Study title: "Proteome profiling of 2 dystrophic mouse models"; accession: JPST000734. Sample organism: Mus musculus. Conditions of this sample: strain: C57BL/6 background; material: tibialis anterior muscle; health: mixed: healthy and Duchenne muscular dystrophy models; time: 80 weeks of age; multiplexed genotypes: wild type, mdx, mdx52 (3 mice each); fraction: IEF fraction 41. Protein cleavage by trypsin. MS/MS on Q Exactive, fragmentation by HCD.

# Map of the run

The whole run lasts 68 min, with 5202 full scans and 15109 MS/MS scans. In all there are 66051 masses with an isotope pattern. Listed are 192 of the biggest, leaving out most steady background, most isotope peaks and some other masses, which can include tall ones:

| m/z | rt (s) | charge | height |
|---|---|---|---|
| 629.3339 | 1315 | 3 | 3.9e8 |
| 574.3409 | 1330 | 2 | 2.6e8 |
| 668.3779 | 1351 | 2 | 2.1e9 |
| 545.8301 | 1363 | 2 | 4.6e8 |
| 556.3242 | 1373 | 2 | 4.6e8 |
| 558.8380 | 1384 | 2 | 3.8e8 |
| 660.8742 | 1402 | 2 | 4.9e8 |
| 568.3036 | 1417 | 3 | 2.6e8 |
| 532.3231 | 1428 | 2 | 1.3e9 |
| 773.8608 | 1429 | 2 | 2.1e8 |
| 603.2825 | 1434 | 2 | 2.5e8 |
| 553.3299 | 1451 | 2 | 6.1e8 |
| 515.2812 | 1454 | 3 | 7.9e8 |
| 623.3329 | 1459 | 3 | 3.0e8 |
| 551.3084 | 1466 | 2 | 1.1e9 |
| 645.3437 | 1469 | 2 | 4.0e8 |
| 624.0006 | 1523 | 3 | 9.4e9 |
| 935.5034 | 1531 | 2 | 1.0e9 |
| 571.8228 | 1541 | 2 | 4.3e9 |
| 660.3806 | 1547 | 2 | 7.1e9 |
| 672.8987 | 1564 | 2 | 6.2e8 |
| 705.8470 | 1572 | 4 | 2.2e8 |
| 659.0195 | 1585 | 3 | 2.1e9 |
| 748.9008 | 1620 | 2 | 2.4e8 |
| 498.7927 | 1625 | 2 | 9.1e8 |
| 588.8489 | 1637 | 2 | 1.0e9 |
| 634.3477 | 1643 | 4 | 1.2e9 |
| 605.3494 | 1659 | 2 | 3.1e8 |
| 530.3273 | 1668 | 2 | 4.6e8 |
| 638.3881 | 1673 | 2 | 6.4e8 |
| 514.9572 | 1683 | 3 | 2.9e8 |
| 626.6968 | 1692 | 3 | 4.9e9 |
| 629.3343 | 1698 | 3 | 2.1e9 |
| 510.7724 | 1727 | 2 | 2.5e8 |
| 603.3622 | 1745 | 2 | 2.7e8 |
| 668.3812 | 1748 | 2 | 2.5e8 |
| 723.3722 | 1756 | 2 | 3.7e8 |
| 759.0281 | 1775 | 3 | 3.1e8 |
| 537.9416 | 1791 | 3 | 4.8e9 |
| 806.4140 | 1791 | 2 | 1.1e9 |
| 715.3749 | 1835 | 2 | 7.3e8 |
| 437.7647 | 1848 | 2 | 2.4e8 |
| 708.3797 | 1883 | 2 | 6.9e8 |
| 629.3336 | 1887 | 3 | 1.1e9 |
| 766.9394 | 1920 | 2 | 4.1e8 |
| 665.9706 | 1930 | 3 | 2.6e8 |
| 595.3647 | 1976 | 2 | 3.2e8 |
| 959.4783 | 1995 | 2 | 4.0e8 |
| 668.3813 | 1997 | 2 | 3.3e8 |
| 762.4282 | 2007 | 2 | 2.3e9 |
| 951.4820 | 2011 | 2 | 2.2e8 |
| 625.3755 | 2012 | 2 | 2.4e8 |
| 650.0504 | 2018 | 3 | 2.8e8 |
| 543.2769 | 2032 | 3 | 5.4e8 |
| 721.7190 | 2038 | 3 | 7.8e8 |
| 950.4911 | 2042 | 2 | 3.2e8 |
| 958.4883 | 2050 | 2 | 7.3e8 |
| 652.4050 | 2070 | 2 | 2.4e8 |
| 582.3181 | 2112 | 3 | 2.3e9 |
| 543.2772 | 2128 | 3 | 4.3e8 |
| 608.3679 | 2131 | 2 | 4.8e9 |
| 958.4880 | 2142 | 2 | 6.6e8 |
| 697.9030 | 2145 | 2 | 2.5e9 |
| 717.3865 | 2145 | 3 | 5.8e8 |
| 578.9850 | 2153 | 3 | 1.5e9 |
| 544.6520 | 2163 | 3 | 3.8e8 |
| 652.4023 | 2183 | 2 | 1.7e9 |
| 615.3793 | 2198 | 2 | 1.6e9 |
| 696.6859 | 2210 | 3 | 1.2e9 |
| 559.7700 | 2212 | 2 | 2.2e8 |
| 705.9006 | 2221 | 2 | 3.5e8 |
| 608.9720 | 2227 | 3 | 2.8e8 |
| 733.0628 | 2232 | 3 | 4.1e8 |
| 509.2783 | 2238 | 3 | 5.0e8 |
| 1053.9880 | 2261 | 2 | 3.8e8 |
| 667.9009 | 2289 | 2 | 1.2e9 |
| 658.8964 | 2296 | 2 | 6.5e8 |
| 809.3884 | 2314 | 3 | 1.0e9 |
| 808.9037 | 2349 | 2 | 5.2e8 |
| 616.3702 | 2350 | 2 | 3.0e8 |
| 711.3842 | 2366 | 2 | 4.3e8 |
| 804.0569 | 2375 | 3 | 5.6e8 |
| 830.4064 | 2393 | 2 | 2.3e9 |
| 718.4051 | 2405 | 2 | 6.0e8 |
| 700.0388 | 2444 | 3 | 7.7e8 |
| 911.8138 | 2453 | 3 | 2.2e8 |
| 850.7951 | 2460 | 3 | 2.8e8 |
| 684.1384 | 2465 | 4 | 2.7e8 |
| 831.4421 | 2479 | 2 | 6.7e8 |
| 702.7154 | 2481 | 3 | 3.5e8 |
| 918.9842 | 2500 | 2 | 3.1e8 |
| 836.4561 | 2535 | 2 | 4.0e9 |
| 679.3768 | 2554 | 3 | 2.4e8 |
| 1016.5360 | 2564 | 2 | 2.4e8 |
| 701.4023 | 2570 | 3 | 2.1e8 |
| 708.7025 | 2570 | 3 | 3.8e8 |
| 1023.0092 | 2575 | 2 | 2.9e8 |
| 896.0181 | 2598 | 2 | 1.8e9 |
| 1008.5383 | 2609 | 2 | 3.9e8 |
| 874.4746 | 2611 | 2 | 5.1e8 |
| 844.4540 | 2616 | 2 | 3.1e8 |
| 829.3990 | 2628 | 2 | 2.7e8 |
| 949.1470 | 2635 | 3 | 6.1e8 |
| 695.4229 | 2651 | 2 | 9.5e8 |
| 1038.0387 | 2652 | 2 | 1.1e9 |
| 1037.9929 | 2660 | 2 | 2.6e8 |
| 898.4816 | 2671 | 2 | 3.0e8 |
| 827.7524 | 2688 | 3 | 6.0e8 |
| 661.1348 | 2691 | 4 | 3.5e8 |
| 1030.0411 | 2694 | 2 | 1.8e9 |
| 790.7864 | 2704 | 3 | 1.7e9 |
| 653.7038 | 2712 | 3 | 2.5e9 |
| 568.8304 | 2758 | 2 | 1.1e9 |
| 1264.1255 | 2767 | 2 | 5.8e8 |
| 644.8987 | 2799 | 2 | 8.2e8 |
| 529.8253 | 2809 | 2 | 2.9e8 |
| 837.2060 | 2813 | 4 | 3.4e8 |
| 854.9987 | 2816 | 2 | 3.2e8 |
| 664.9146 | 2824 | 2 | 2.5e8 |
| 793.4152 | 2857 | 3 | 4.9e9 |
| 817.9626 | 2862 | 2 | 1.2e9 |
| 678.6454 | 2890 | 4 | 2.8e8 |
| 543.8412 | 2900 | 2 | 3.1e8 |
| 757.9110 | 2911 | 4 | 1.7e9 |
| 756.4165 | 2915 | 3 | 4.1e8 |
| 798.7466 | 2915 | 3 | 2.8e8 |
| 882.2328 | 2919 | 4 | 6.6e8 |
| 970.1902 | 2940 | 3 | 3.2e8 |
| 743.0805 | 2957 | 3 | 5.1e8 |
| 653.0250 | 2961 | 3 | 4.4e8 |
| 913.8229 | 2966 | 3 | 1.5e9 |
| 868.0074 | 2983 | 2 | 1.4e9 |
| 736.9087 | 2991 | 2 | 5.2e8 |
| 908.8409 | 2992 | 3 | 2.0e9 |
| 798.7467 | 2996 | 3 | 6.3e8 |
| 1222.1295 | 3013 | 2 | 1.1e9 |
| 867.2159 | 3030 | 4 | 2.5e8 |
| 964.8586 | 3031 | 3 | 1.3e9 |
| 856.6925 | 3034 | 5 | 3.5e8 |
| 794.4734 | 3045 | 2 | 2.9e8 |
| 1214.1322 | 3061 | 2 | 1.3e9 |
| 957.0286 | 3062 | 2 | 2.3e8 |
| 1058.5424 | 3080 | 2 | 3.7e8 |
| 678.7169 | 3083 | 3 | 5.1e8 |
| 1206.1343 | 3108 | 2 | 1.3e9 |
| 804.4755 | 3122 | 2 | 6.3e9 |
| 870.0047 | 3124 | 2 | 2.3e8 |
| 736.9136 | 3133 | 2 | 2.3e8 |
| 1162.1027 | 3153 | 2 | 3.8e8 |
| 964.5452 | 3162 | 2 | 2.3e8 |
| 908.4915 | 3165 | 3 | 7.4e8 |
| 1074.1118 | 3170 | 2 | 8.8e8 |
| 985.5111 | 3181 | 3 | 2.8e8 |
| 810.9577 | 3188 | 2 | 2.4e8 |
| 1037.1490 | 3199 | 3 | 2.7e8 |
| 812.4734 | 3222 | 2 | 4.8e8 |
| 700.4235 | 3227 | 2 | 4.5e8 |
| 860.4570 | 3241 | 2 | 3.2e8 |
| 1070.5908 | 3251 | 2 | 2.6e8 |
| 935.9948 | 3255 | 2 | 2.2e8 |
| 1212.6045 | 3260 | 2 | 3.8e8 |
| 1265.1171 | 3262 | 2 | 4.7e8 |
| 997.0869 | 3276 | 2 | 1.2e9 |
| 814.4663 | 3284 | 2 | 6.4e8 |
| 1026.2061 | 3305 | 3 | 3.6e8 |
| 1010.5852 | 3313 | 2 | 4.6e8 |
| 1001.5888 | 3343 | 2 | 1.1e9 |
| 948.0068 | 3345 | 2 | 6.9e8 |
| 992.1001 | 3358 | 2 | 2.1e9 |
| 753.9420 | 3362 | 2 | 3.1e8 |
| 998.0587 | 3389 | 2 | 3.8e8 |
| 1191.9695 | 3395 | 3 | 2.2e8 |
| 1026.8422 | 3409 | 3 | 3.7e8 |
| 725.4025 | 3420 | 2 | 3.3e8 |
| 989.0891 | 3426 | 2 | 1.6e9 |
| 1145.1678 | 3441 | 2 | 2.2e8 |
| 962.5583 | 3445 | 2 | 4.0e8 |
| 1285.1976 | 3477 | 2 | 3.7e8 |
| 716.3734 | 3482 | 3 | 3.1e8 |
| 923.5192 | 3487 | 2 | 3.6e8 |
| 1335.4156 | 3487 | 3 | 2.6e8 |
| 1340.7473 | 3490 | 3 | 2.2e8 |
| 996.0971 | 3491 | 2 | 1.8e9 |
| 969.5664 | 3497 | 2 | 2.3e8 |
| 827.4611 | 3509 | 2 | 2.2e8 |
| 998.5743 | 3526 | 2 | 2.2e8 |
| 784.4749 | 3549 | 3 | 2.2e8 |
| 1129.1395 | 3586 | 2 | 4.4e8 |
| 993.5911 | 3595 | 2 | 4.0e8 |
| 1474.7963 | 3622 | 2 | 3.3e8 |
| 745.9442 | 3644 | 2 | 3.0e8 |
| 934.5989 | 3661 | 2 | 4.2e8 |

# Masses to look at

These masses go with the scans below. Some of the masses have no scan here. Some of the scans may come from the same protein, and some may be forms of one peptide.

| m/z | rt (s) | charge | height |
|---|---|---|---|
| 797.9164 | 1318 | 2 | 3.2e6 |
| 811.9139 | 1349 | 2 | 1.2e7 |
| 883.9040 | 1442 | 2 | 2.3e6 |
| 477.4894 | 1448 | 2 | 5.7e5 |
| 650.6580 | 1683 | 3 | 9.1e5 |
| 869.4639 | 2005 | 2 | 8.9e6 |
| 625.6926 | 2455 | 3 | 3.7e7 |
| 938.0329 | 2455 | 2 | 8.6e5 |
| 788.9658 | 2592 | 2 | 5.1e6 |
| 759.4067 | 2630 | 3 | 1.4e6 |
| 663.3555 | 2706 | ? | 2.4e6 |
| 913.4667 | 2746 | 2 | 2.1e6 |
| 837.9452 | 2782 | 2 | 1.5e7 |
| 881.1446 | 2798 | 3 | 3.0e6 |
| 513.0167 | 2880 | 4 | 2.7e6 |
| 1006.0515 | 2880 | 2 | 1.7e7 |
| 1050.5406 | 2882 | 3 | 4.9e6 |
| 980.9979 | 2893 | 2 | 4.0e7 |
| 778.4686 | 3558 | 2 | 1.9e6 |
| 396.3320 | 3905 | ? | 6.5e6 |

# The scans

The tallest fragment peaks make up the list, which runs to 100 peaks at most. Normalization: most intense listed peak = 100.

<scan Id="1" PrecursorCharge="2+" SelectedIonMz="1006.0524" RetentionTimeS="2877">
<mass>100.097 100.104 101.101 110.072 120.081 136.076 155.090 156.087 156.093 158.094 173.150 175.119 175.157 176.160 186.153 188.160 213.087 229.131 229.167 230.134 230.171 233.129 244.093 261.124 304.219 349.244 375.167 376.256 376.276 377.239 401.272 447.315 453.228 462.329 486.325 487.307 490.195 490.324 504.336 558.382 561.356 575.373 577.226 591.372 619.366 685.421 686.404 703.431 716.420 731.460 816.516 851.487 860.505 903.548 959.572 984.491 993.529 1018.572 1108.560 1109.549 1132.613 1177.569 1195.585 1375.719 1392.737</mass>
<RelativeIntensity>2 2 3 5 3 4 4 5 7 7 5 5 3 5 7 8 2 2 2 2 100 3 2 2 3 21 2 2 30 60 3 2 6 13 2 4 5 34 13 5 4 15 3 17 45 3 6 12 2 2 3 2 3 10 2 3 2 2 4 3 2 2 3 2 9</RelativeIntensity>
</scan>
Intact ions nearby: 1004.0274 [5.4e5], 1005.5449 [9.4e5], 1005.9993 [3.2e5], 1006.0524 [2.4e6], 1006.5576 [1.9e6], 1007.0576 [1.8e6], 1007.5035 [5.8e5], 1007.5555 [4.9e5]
Proposed peptide: (tmt)-FLEPYNDSIQAQK(tmt)
How sure: high
Other candidates: n/a
Peaks accounted for: 376.276 (y1), 504.336 (y2), 575.373 (y3), 703.431 (y4), 816.516 (y5), 903.548 (y6), 1018.572 (y7), 1132.613 (y8), 1392.737 (y10), 377.239 (b1), 490.324 (b2), 619.366 (b3), 716.420 (b4), 993.529 (b6), 1108.560 (b7), 1195.585 (b8), 486.325 (y2-18), 487.307 (y2-17), 685.421 (y4-18), 686.404 (y4-17), 1375.719 (y10-17), 1177.569 (b8-18), 349.244 (a1), 462.329 (a2), 591.372 (a3), 233.129 (internal PY-28), 261.124 (internal PY), 375.167 (internal PYN), 490.195 (internal PYND), 577.226 (internal PYNDS), 120.081 (imm(F)), 136.076 (imm(Y)), 230.171 (intact tag)

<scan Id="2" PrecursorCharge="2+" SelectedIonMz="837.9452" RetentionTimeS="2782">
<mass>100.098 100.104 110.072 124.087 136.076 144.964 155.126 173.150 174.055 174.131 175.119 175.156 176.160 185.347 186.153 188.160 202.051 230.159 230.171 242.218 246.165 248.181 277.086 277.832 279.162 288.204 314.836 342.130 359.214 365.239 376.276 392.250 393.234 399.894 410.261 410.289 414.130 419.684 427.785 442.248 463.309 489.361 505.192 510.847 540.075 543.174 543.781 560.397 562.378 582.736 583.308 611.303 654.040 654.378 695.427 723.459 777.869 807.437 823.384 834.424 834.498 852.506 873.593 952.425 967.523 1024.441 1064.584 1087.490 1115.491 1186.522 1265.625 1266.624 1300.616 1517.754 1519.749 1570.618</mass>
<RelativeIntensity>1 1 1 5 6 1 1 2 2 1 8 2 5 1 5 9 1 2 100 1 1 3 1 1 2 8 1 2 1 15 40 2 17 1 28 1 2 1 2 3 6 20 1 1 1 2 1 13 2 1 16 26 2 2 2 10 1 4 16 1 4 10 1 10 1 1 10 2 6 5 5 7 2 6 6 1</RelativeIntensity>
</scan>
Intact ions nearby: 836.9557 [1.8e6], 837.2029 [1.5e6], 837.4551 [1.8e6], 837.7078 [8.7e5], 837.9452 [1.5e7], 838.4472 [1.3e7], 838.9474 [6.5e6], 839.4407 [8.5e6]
Proposed peptide: (tmt)-YW(diox)PDEYALK(tmt)
How sure: fairly high
Other candidates: n/a
Peaks accounted for: 376.276 (y1), 489.361 (y2), 560.397 (y3), 723.459 (y4), 852.506 (y5), 967.523 (y6), 1064.584 (y7), 393.234 (b1), 611.303 (b2), 823.384 (b4), 952.425 (b5), 1115.491 (b6), 1186.522 (b7), 834.498 (y5-18), 1265.625 (y8-17), 365.239 (a1), 583.308 (a2), 1087.490 (a6), 342.130 (internal PDE), 505.192 (internal PDEY), 136.076 (imm(Y)), 230.171 (intact tag), 1266.624 (y8-17 13C)

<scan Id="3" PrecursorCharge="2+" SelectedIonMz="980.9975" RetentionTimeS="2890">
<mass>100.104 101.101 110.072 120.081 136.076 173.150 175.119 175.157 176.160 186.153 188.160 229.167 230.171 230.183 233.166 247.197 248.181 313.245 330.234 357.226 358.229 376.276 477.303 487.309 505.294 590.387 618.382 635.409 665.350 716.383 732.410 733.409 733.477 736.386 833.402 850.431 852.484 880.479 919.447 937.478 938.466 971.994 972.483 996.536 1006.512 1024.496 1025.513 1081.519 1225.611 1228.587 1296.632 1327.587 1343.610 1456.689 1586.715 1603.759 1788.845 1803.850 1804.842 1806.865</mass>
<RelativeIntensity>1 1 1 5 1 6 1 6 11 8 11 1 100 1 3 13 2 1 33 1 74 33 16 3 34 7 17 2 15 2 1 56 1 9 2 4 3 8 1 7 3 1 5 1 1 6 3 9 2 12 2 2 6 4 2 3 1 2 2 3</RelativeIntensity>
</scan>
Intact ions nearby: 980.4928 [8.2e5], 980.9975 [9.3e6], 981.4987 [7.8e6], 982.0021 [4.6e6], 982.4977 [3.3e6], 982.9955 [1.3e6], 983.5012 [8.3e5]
Proposed peptide: (tmt)-QFLDFGSSNAC(cam)EK(tmt)
How sure: high
Other candidates: n/a
Peaks accounted for: 376.276 (y1), 665.350 (y3), 736.386 (y4), 850.431 (y5), 1024.496 (y7), 1081.519 (y8), 1228.587 (y9), 1343.610 (y10), 1603.759 (y12), 358.229 (b1), 505.294 (b2), 618.382 (b3), 733.409 (b4), 880.479 (b5), 1225.611 (b9), 1296.632 (b10), 1456.689 (b11), 487.309 (y2-18), 833.402 (y5-17), 919.447 (y6-18), 716.383 (b4-17), 1006.512 (b7-18), 330.234 (a1), 477.303 (a2), 590.387 (a3), 852.484 (a5), 971.994 (parent-18^2), 972.483 (parent-17^2), 120.081 (imm(F)), 230.171 (intact tag)

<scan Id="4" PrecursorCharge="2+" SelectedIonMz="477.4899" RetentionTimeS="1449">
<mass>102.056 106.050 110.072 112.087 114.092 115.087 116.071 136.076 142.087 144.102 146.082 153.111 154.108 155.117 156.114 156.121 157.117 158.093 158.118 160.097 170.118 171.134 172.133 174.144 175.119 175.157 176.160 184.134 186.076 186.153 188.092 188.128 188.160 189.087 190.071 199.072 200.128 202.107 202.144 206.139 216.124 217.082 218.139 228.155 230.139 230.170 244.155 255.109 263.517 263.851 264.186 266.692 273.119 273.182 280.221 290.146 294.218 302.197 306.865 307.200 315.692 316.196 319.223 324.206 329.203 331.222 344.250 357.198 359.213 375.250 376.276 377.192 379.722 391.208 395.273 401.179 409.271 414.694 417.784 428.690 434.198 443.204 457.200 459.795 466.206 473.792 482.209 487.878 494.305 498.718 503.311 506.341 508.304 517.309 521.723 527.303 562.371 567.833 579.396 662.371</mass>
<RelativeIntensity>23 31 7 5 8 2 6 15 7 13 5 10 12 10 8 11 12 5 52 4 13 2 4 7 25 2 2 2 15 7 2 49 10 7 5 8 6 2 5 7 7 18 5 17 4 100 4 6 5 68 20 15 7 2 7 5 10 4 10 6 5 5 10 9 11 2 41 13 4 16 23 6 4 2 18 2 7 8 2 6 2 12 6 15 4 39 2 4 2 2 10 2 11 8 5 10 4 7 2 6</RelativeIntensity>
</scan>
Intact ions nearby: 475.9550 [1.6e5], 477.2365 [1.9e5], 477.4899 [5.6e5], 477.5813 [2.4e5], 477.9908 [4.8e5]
Proposed peptide: no confident match

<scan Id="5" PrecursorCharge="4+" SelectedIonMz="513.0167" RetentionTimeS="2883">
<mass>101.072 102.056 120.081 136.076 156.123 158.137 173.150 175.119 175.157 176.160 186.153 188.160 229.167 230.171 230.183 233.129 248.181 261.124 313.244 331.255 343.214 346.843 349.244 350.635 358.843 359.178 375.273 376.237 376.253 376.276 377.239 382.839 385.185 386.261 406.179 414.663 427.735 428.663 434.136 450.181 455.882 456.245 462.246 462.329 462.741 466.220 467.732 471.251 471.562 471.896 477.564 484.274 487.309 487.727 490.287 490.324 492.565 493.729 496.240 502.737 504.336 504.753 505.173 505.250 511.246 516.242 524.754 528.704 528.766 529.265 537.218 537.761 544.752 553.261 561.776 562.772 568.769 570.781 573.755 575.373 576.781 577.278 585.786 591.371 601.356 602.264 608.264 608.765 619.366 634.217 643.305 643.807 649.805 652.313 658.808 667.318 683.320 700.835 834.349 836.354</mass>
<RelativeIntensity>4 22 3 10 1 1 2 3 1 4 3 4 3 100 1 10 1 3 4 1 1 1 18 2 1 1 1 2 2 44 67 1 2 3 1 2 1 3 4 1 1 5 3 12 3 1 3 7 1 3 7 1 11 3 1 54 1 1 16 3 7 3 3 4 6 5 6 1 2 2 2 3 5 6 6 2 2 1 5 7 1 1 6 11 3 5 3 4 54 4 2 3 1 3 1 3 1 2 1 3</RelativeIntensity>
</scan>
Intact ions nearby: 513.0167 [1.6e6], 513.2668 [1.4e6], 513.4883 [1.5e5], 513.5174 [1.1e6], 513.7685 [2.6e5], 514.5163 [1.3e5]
Proposed peptide: no peptide assigned

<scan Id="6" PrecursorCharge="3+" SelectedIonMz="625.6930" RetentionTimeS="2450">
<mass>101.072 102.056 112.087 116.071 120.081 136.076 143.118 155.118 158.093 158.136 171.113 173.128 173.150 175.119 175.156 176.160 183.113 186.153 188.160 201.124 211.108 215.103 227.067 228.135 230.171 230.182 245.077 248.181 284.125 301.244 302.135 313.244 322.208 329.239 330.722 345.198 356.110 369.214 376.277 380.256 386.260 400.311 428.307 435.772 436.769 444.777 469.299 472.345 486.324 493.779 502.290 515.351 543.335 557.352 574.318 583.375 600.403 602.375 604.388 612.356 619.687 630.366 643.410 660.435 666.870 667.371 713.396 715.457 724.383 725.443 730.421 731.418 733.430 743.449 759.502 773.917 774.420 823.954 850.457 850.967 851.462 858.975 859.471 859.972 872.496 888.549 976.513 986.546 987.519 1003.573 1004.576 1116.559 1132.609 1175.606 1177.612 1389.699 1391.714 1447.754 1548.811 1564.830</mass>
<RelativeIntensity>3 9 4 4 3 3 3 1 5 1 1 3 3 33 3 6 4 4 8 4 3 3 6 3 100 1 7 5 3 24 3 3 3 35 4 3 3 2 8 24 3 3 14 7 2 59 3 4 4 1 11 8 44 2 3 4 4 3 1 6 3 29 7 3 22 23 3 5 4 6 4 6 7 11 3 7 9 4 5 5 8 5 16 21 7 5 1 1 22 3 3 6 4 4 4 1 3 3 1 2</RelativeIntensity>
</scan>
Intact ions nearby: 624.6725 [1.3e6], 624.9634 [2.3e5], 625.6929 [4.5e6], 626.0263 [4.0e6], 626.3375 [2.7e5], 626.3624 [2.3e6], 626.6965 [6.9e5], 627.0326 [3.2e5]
Proposed peptide: (tmt)-VVDSIEDEVQK(tmt)R
How sure: high
Other candidates: n/a
Peaks accounted for: 175.119 (y1), 660.435 (y3), 330.722 (y3^2), 759.502 (y4), 380.256 (y4^2), 888.549 (y5), 444.777 (y5^2), 1003.573 (y6), 502.290 (y6^2), 1132.609 (y7), 666.870 (y9^2), 1447.754 (y10), 724.383 (y10^2), 773.917 (y11^2), 329.239 (b1), 428.307 (b2), 543.335 (b3), 630.366 (b4), 743.449 (b5), 872.496 (b6), 987.519 (b7), 1116.559 (b8), 158.093 (y1-17), 515.351 (y2-17), 643.410 (y3-17), 322.208 (y3-17^2), 435.772 (y5-18^2), 986.546 (y6-17), 493.779 (y6-17^2), 612.356 (b4-18), 725.443 (b5-18), 301.244 (a1), 400.311 (a2), 602.375 (a4), 715.457 (a5), 619.687 (parent-18^3), 173.128 (internal SI-28), 183.113 (internal SI-18), 201.124 (internal SI), 215.103 (internal VD), 227.067 (internal ED-18), 228.135 (internal VQ), 245.077 (internal ED), 284.125 (internal VDS-18), 302.135 (internal VDS), 486.324 (internal QK(tmt)), 101.072 (imm(Q)), 102.056 (imm(E)), 112.087 (imm(R-17)), 230.171 (intact tag), 667.371 (y9^2 13C), 774.420 (y11^2 13C), 1004.576 (y6 13C)

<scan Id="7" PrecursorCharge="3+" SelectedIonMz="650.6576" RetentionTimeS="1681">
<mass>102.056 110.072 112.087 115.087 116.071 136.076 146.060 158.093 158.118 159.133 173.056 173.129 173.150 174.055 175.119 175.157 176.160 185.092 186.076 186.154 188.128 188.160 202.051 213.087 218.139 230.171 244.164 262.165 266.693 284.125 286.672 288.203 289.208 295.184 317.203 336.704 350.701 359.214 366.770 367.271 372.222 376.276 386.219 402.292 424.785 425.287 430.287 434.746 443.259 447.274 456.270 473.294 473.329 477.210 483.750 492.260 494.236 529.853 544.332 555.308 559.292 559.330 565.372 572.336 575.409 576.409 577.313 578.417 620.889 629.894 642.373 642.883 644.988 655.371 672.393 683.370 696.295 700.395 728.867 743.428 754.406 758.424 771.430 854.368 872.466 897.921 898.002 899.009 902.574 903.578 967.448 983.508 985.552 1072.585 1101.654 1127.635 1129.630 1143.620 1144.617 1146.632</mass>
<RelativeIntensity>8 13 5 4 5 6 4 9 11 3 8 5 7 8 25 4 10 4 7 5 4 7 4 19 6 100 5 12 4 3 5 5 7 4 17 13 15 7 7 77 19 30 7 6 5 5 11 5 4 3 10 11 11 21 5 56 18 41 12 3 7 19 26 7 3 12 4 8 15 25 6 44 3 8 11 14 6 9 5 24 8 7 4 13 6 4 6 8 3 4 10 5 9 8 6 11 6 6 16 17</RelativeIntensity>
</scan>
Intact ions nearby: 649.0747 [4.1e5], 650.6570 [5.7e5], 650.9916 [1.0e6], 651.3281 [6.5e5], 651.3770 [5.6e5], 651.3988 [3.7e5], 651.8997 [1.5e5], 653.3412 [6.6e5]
Proposed peptide: (tmt)-REGQAPDLGTSDW(diox)TR
How sure: fairly high
Other candidates: n/a
Peaks accounted for: 175.119 (y1), 494.236 (y3), 696.295 (y5), 854.368 (y7), 967.448 (y8), 572.336 (b3), 286.672 (b3^2), 700.395 (b4), 350.701 (b4^2), 771.430 (b5), 386.219 (b5^2), 434.746 (b6^2), 983.508 (b7), 492.260 (b7^2), 577.313 (b9^2), 728.867 (b12^2), 158.093 (y1-17), 477.210 (y3-17), 555.308 (b3-17), 683.370 (b4-17), 754.406 (b5-17), 483.750 (b7-17^2), 284.125 (internal APD), 102.056 (imm(E)), 112.087 (imm(R-17)), 230.171 (intact tag)

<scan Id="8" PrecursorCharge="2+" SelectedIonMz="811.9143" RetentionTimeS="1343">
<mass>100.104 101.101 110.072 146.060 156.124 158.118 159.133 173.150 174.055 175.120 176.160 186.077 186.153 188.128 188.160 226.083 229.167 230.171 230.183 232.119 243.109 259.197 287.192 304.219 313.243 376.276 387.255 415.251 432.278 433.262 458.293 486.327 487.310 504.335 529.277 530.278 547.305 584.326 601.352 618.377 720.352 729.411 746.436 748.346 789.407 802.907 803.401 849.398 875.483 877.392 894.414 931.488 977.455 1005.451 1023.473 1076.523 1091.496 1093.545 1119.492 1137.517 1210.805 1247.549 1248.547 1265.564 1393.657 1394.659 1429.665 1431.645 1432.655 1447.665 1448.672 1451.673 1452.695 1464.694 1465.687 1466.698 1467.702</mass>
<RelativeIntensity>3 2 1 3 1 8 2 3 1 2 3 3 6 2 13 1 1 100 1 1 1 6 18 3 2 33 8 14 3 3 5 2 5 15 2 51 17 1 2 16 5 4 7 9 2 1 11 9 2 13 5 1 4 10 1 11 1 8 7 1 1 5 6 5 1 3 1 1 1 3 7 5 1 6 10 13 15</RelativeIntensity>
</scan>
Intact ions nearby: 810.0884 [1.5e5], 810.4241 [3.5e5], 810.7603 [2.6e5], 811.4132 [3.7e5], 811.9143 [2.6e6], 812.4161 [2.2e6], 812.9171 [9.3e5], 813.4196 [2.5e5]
Proposed peptide: (tmt)-GQDW(diox)EQNQK(tmt)
How sure: fairly high
Other candidates: n/a
Peaks accounted for: 376.276 (y1), 504.335 (y2), 618.377 (y3), 746.436 (y4), 875.483 (y5), 1093.545 (y6), 287.192 (b1), 415.251 (b2), 530.278 (b3), 748.346 (b4), 877.392 (b5), 1005.451 (b6), 1119.492 (b7), 1247.549 (b8), 486.327 (y2-18), 487.310 (y2-17), 601.352 (y3-17), 729.411 (y4-17), 1076.523 (y6-17), 259.197 (a1), 387.255 (a2), 720.352 (a4), 849.398 (a5), 977.455 (a6), 1091.496 (a7), 802.907 (parent-18^2), 803.401 (parent-17^2), 243.109 (internal QN), 230.171 (intact tag), 1248.547 (b8 13C)

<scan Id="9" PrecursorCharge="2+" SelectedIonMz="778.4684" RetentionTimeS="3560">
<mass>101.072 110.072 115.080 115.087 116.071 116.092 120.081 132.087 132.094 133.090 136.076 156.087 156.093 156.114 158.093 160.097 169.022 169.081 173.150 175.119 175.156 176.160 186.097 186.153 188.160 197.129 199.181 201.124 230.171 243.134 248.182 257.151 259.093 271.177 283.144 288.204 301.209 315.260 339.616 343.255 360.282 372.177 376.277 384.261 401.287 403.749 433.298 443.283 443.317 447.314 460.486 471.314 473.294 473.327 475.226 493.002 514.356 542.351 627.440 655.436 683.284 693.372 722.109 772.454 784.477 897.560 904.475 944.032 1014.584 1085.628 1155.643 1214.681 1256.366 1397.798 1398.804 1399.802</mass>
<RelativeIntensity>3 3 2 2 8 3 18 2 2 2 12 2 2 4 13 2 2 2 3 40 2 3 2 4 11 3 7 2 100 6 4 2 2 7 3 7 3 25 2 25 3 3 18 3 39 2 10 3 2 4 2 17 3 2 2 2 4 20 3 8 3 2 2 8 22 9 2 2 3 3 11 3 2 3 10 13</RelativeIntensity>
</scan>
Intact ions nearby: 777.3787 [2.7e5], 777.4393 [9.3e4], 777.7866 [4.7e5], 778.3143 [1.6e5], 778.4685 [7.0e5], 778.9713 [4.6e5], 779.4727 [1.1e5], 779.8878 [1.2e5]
Proposed peptide: (tmt)-IQAIELE(me)DLLR
How sure: medium
Other candidates: (tmt)-IQAIELED(me)LLR (very low)
Peaks accounted for under the best match: 175.119 (y1), 288.204 (y2), 401.287 (y3), 772.454 (y6), 1014.584 (y8), 1085.628 (y9), 343.255 (b1), 471.314 (b2), 542.351 (b3), 655.436 (b4), 784.477 (b5), 897.560 (b6), 1155.643 (b8), 158.093 (y1-17), 271.177 (y2-17), 384.261 (y3-17), 315.260 (a1), 443.317 (a2), 514.356 (a3), 627.440 (a4), 243.134 (internal IE), 257.151 (internal LE(me)), 259.093 (internal E(me)D), 372.177 (internal LE(me)D), 101.072 (imm(Q)), 230.171 (intact tag)

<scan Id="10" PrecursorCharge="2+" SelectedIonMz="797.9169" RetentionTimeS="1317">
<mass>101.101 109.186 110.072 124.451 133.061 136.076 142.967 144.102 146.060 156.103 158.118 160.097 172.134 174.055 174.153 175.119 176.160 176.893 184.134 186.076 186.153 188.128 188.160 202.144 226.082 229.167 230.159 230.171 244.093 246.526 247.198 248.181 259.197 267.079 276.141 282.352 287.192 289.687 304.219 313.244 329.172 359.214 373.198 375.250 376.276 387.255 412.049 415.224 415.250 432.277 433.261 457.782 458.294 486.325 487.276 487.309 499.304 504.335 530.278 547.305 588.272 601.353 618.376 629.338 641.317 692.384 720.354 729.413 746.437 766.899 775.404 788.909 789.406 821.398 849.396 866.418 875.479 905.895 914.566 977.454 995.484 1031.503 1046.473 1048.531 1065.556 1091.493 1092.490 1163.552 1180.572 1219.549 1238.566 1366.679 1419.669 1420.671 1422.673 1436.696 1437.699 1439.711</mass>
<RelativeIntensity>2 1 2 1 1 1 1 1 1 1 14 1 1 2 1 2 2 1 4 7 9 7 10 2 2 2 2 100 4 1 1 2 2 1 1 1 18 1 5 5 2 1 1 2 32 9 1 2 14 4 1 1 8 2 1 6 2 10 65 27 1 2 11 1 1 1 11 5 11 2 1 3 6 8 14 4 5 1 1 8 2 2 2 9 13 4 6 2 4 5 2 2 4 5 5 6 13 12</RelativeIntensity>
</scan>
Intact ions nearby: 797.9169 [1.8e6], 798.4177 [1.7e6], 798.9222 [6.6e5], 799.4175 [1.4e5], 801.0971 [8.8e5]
Compared with scan 8, this peptide measures about 27.99 Da lighter. The peaks in common include that scan's b1, b2, b3, y1, y2, y3, y4 and y5. Shifted by that mass: scan 8's b4 to 720.354, b5 to 849.396, b6 to 977.454, b7 to 1091.493, b8 to 1219.549.
Proposed peptide: (tmt)-GQDW(kyn)EQNQK(tmt)
How sure: fairly high
Other candidates: n/a
Peaks accounted for: 376.276 (y1), 504.335 (y2), 618.376 (y3), 746.437 (y4), 875.479 (y5), 1065.556 (y6), 1180.572 (y7), 287.192 (b1), 415.250 (b2), 530.278 (b3), 720.354 (b4), 849.396 (b5), 977.454 (b6), 1091.493 (b7), 1219.549 (b8), 486.325 (y2-18), 487.309 (y2-17), 601.353 (y3-17), 729.413 (y4-17), 1048.531 (y6-17), 1163.552 (y7-17), 259.197 (a1), 387.255 (a2), 821.398 (a5), 788.909 (parent-18^2), 789.406 (parent-17^2), 244.093 (internal QD), 230.171 (intact tag)

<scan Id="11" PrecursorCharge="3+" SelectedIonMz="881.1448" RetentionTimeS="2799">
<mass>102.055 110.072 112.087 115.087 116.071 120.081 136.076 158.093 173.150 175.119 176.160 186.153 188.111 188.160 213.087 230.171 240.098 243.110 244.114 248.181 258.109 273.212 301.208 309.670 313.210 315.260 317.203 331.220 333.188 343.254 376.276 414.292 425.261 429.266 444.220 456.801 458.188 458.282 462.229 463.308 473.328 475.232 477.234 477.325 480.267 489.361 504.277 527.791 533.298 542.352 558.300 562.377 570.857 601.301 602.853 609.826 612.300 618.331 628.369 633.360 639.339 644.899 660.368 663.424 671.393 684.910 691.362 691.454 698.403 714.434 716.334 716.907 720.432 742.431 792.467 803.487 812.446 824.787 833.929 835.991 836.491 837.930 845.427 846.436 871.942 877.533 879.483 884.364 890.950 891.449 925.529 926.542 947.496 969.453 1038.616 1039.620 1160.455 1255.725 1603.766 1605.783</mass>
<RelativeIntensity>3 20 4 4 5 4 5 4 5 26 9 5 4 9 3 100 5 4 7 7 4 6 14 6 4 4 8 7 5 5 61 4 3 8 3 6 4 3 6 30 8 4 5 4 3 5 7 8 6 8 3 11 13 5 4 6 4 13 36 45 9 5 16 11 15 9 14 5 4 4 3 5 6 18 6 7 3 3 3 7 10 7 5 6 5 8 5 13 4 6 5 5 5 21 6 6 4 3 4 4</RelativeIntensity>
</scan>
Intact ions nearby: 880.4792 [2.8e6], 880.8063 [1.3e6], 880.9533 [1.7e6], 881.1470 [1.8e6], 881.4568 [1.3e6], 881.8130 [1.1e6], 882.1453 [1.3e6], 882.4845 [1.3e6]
Proposed peptide: (tmt)-AQFDYDPQK(tmt)DNLIPC(cam)K(tmt) via the M+2 peak
How sure: high
Other candidates: n/a
Peaks accounted for: 376.276 (y1), 633.360 (y3), 835.991 (y10^2), 301.208 (b1), 429.266 (b2), 691.362 (b4), 969.453 (b6), 833.929 (b10^2), 890.950 (b11^2), 947.496 (b12^2), 273.212 (a1), 698.403 (internal DPQK(tmt)), 812.446 (internal PQK(tmt)DN), 925.529 (internal PQK(tmt)DNL), 120.081 (imm(F)), 136.076 (imm(Y)), 230.171 (intact tag), 836.491 (y10^2 13C), 891.449 (b11^2 13C)

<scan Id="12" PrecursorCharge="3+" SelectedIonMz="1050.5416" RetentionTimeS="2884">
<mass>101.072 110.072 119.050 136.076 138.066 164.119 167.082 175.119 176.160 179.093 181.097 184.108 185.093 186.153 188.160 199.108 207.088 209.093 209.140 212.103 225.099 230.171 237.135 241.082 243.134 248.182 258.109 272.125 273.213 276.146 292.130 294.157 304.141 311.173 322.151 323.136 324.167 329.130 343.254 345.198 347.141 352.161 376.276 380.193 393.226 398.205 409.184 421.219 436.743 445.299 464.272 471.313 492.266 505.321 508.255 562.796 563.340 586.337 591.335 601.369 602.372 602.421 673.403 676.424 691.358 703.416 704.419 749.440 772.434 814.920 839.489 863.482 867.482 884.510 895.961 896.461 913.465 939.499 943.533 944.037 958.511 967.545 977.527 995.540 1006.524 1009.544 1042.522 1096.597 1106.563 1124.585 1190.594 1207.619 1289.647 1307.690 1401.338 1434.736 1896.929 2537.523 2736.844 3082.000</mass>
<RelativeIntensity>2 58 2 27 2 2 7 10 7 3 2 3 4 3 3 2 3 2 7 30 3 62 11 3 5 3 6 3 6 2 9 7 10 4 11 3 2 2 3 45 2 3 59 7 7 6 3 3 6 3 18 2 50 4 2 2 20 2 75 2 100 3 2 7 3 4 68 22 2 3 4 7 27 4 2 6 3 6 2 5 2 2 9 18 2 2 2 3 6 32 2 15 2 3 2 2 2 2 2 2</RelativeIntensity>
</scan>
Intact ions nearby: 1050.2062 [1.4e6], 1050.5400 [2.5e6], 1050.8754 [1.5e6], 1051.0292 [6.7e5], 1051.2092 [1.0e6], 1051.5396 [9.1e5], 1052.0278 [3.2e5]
Proposed peptide: (tmt)-DFVIYQEPNVSPSHVTENNFPEK(tmt) via the M+1 peak
How sure: high
Other candidates: n/a
Peaks accounted for: 376.276 (y1), 505.321 (y2), 602.372 (y3), 749.440 (y4), 863.482 (y5), 977.527 (y6), 1106.563 (y7), 1207.619 (y8), 345.198 (b1), 492.266 (b2), 591.335 (b3), 704.419 (b4), 867.482 (b5), 995.540 (b6), 1124.585 (b7), 1434.736 (b10), 1190.594 (y8-17), 464.272 (a2), 563.340 (a3), 676.424 (a4), 839.489 (a5), 967.545 (a6), 167.082 (internal SP-18), 184.108 (internal PN-28), 185.093 (internal SP), 207.088 (internal SH-18), 209.140 (internal HV-28), 212.103 (internal PN), 225.099 (internal SH), 237.135 (internal HV), 258.109 (internal QE), 272.125 (internal SPS), 292.130 (internal YQ), 304.141 (internal PSH-18), 311.173 (internal PNV), 322.151 (internal PSH), 324.167 (internal SHV), 398.205 (internal PNVS), 409.184 (internal SPSH), 421.219 (internal PSHV), 101.072 (imm(Q)), 110.072 (imm(H)), 136.076 (imm(Y)), 230.171 (intact tag)

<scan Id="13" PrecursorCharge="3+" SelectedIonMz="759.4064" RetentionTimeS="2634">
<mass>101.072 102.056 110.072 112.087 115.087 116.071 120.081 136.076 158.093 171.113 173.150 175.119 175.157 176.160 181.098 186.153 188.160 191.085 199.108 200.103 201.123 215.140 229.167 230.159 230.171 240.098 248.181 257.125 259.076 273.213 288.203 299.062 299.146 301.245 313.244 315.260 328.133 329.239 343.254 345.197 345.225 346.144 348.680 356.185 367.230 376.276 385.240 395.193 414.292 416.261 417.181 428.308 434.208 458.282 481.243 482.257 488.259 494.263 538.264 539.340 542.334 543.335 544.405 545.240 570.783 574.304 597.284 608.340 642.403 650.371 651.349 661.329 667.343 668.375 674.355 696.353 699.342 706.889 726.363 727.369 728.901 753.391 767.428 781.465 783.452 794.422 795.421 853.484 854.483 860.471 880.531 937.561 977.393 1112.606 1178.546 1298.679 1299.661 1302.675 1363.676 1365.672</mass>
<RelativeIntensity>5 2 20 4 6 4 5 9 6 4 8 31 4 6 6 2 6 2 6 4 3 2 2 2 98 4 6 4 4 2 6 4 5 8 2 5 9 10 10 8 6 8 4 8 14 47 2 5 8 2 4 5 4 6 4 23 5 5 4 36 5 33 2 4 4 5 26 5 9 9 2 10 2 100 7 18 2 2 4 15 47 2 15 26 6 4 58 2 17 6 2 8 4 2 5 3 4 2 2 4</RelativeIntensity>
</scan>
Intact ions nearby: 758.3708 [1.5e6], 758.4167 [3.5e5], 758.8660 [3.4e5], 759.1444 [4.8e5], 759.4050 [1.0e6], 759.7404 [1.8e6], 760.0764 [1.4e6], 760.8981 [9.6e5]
Proposed peptide: (tmt)-HN(deam)DVVPTM(ox)AQGVLEYK(tmt)
How sure: fairly high
Other candidates: n/a
Peaks accounted for: 376.276 (y1), 539.340 (y2), 781.465 (y4), 880.531 (y5), 937.561 (y6), 367.230 (b1), 482.257 (b2), 597.284 (b3), 299.146 (b3^2), 696.353 (b4), 348.680 (b4^2), 795.421 (b5), 570.783 (b8^2), 650.371 (y3-18), 488.259 (b7-18^2), 661.329 (b10-18^2), 767.428 (a5), 171.113 (internal PT-28), 181.098 (internal PT-18), 199.108 (internal PT), 200.103 (internal AQ), 257.125 (internal AQG), 328.133 (internal PTM(ox)-18), 346.144 (internal PTM(ox)), 417.181 (internal PTM(ox)A), 545.240 (internal PTM(ox)AQ), 101.072 (imm(Q)), 102.056 (imm(E)), 110.072 (imm(H)), 136.076 (imm(Y)), 230.171 (intact tag)

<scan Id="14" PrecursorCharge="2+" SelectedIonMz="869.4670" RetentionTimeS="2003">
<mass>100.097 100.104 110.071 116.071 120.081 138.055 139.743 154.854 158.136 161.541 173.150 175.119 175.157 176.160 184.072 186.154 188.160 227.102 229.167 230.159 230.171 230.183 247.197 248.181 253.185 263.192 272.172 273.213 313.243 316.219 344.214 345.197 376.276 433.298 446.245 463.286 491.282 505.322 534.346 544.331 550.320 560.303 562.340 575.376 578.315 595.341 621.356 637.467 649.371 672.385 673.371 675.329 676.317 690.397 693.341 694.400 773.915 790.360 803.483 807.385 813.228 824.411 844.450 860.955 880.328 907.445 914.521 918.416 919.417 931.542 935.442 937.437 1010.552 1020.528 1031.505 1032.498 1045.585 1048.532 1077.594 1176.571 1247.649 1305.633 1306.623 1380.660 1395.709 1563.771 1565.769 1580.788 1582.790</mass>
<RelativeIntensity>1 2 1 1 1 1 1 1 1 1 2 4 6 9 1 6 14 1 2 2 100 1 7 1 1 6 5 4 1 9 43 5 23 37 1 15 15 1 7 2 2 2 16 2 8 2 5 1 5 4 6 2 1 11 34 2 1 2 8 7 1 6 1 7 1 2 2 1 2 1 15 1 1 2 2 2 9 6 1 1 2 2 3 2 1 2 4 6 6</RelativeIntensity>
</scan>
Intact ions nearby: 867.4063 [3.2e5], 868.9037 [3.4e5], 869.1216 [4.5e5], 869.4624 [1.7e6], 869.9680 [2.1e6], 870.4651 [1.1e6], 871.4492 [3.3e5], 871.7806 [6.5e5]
Proposed peptide: (tmt)-NFSDNQLQEGK(tmt)
How sure: high
Other candidates: n/a
Peaks accounted for: 376.276 (y1), 433.298 (y2), 562.340 (y3), 690.397 (y4), 803.483 (y5), 931.542 (y6), 1045.585 (y7), 1247.649 (y9), 344.214 (b1), 491.282 (b2), 578.315 (b3), 693.341 (b4), 807.385 (b5), 935.442 (b6), 1048.532 (b7), 1305.633 (b9), 544.331 (y3-18), 672.385 (y4-18), 673.371 (y4-17), 914.521 (y6-17), 560.303 (b3-18), 675.329 (b4-18), 676.317 (b4-17), 790.360 (b5-17), 918.416 (b6-17), 1031.505 (b7-17), 316.219 (a1), 463.286 (a2), 550.320 (a3), 907.445 (a6), 1020.528 (a7), 860.955 (parent-17^2), 120.081 (imm(F)), 230.171 (intact tag), 919.417 (b6-17 13C)

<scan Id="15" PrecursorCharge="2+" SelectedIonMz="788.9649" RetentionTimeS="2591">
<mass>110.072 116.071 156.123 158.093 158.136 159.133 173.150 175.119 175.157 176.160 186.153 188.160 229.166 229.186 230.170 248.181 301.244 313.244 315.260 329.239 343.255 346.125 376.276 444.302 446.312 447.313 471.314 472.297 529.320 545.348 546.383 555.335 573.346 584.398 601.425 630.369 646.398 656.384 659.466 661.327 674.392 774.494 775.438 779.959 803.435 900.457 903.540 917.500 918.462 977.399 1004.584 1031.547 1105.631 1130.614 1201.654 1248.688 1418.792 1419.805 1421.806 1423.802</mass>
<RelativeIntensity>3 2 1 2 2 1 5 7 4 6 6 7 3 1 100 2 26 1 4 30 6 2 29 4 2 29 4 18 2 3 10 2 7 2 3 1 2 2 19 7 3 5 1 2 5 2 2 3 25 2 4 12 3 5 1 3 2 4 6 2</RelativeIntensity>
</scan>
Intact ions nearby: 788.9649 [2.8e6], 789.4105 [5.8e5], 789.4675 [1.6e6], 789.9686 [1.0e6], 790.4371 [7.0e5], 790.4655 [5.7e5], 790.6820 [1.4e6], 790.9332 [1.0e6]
Proposed peptide: (tmt)-VVQC(cam)SDLGLK(tmt)
How sure: fairly high
Other candidates: n/a
Peaks accounted for: 376.276 (y1), 546.383 (y3), 659.466 (y4), 774.494 (y5), 1248.688 (y9), 329.239 (b1), 803.435 (b5), 918.462 (b6), 1031.547 (b7), 1201.654 (b9), 900.457 (b6-18), 301.244 (a1), 775.438 (a5), 779.959 (parent-18^2), 230.170 (intact tag)

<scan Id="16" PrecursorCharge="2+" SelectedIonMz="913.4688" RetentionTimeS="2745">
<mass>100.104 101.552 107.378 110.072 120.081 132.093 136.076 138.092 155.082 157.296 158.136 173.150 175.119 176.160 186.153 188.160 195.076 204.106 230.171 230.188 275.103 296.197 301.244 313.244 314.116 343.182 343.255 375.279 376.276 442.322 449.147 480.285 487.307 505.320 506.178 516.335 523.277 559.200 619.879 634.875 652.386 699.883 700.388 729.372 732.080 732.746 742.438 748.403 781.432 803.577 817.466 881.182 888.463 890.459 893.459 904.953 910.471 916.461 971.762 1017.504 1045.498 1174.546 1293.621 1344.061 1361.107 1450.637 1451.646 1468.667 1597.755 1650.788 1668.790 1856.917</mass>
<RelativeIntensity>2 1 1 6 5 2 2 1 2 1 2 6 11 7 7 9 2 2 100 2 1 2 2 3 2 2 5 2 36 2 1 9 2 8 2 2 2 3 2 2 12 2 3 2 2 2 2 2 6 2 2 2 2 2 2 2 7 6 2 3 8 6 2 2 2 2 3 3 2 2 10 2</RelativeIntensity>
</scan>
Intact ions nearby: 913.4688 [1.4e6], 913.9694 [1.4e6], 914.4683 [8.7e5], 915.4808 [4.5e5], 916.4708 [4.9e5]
Proposed peptide: (tmt)-RGETENEEFEK(tmt)
How sure: fairly high
Other candidates: n/a
Peaks accounted for: 376.276 (y1), 505.320 (y2), 652.386 (y3), 781.432 (y4), 910.471 (y5), 916.461 (b6), 1045.498 (b7), 1174.546 (b8), 1450.637 (b10), 487.307 (y2-18), 893.459 (y5-17), 904.953 (parent-17^2), 120.081 (imm(F)), 230.171 (intact tag), 1451.646 (b10 13C)

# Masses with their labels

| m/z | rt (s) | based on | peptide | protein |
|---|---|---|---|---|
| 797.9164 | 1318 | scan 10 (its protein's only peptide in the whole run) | (tmt)-GQDW(kyn)EQNQK(tmt) | Nit1 (rests on one peptide) |
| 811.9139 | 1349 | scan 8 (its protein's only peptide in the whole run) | (tmt)-GQDW(diox)EQNQK(tmt) | Nit1 (rests on one peptide) |
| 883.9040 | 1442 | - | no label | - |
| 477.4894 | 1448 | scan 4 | no label | - |
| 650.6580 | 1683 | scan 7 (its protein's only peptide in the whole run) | (tmt)-REGQAPDLGTSDW(diox)TR | Mapt (rests on one peptide) |
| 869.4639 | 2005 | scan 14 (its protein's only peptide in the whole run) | (tmt)-NFSDNQLQEGK(tmt) | Tagln2 (rests on one peptide) |
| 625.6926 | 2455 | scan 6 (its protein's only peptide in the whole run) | (tmt)-VVDSIEDEVQK(tmt)R | Farsa (rests on one peptide) |
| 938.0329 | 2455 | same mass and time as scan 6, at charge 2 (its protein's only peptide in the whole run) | (tmt)-VVDSIEDEVQK(tmt)R | Farsa (rests on one peptide) |
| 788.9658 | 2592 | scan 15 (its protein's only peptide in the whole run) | (tmt)-VVQC(cam)SDLGLK(tmt) | Bgn (rests on one peptide) |
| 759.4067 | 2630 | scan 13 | (tmt)-HN(deam)DVVPTM(ox)AQGVLEYK(tmt) | Pdk2 (or a close relative) |
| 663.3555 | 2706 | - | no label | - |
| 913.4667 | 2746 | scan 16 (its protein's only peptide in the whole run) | (tmt)-RGETENEEFEK(tmt) | Cald1 (rests on one peptide) |
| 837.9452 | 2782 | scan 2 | (tmt)-YW(diox)PDEYALK(tmt) | Ptpn11 |
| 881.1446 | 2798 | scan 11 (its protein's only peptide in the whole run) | (tmt)-AQFDYDPQK(tmt)DNLIPC(cam)K(tmt) via the M+2 peak | Mpp1 (rests on one peptide) |
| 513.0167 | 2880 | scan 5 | no label | - |
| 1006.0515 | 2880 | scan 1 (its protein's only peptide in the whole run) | (tmt)-FLEPYNDSIQAQK(tmt) | Atp1b2 (rests on one peptide) |
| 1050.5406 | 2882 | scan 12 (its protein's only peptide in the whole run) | (tmt)-DFVIYQEPNVSPSHVTENNFPEK(tmt) via the M+1 peak | Otud4 (rests on one peptide) |
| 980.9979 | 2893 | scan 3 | (tmt)-QFLDFGSSNAC(cam)EK(tmt) | Pdk2 |
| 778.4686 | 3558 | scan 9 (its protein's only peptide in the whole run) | (tmt)-IQAIELE(me)DLLR (site uncertain) | Bgn (rests on one peptide) |
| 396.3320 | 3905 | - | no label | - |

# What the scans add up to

- Scans 3 and 13: 2 peptides of [Pyruvate dehydrogenase (acetyl-transferring)] kinase isozyme 2, mitochondrial (Pdk2, Q9JK42). These scans cover residues 35-47 and 123-138 of its 407 residues. 1 of the peptides could also come from a close relative.
- Scans 9 and 15: 2 peptides of Biglycan (Bgn, P28653). These scans cover residues 74-83 and 242-252 of its 369 residues.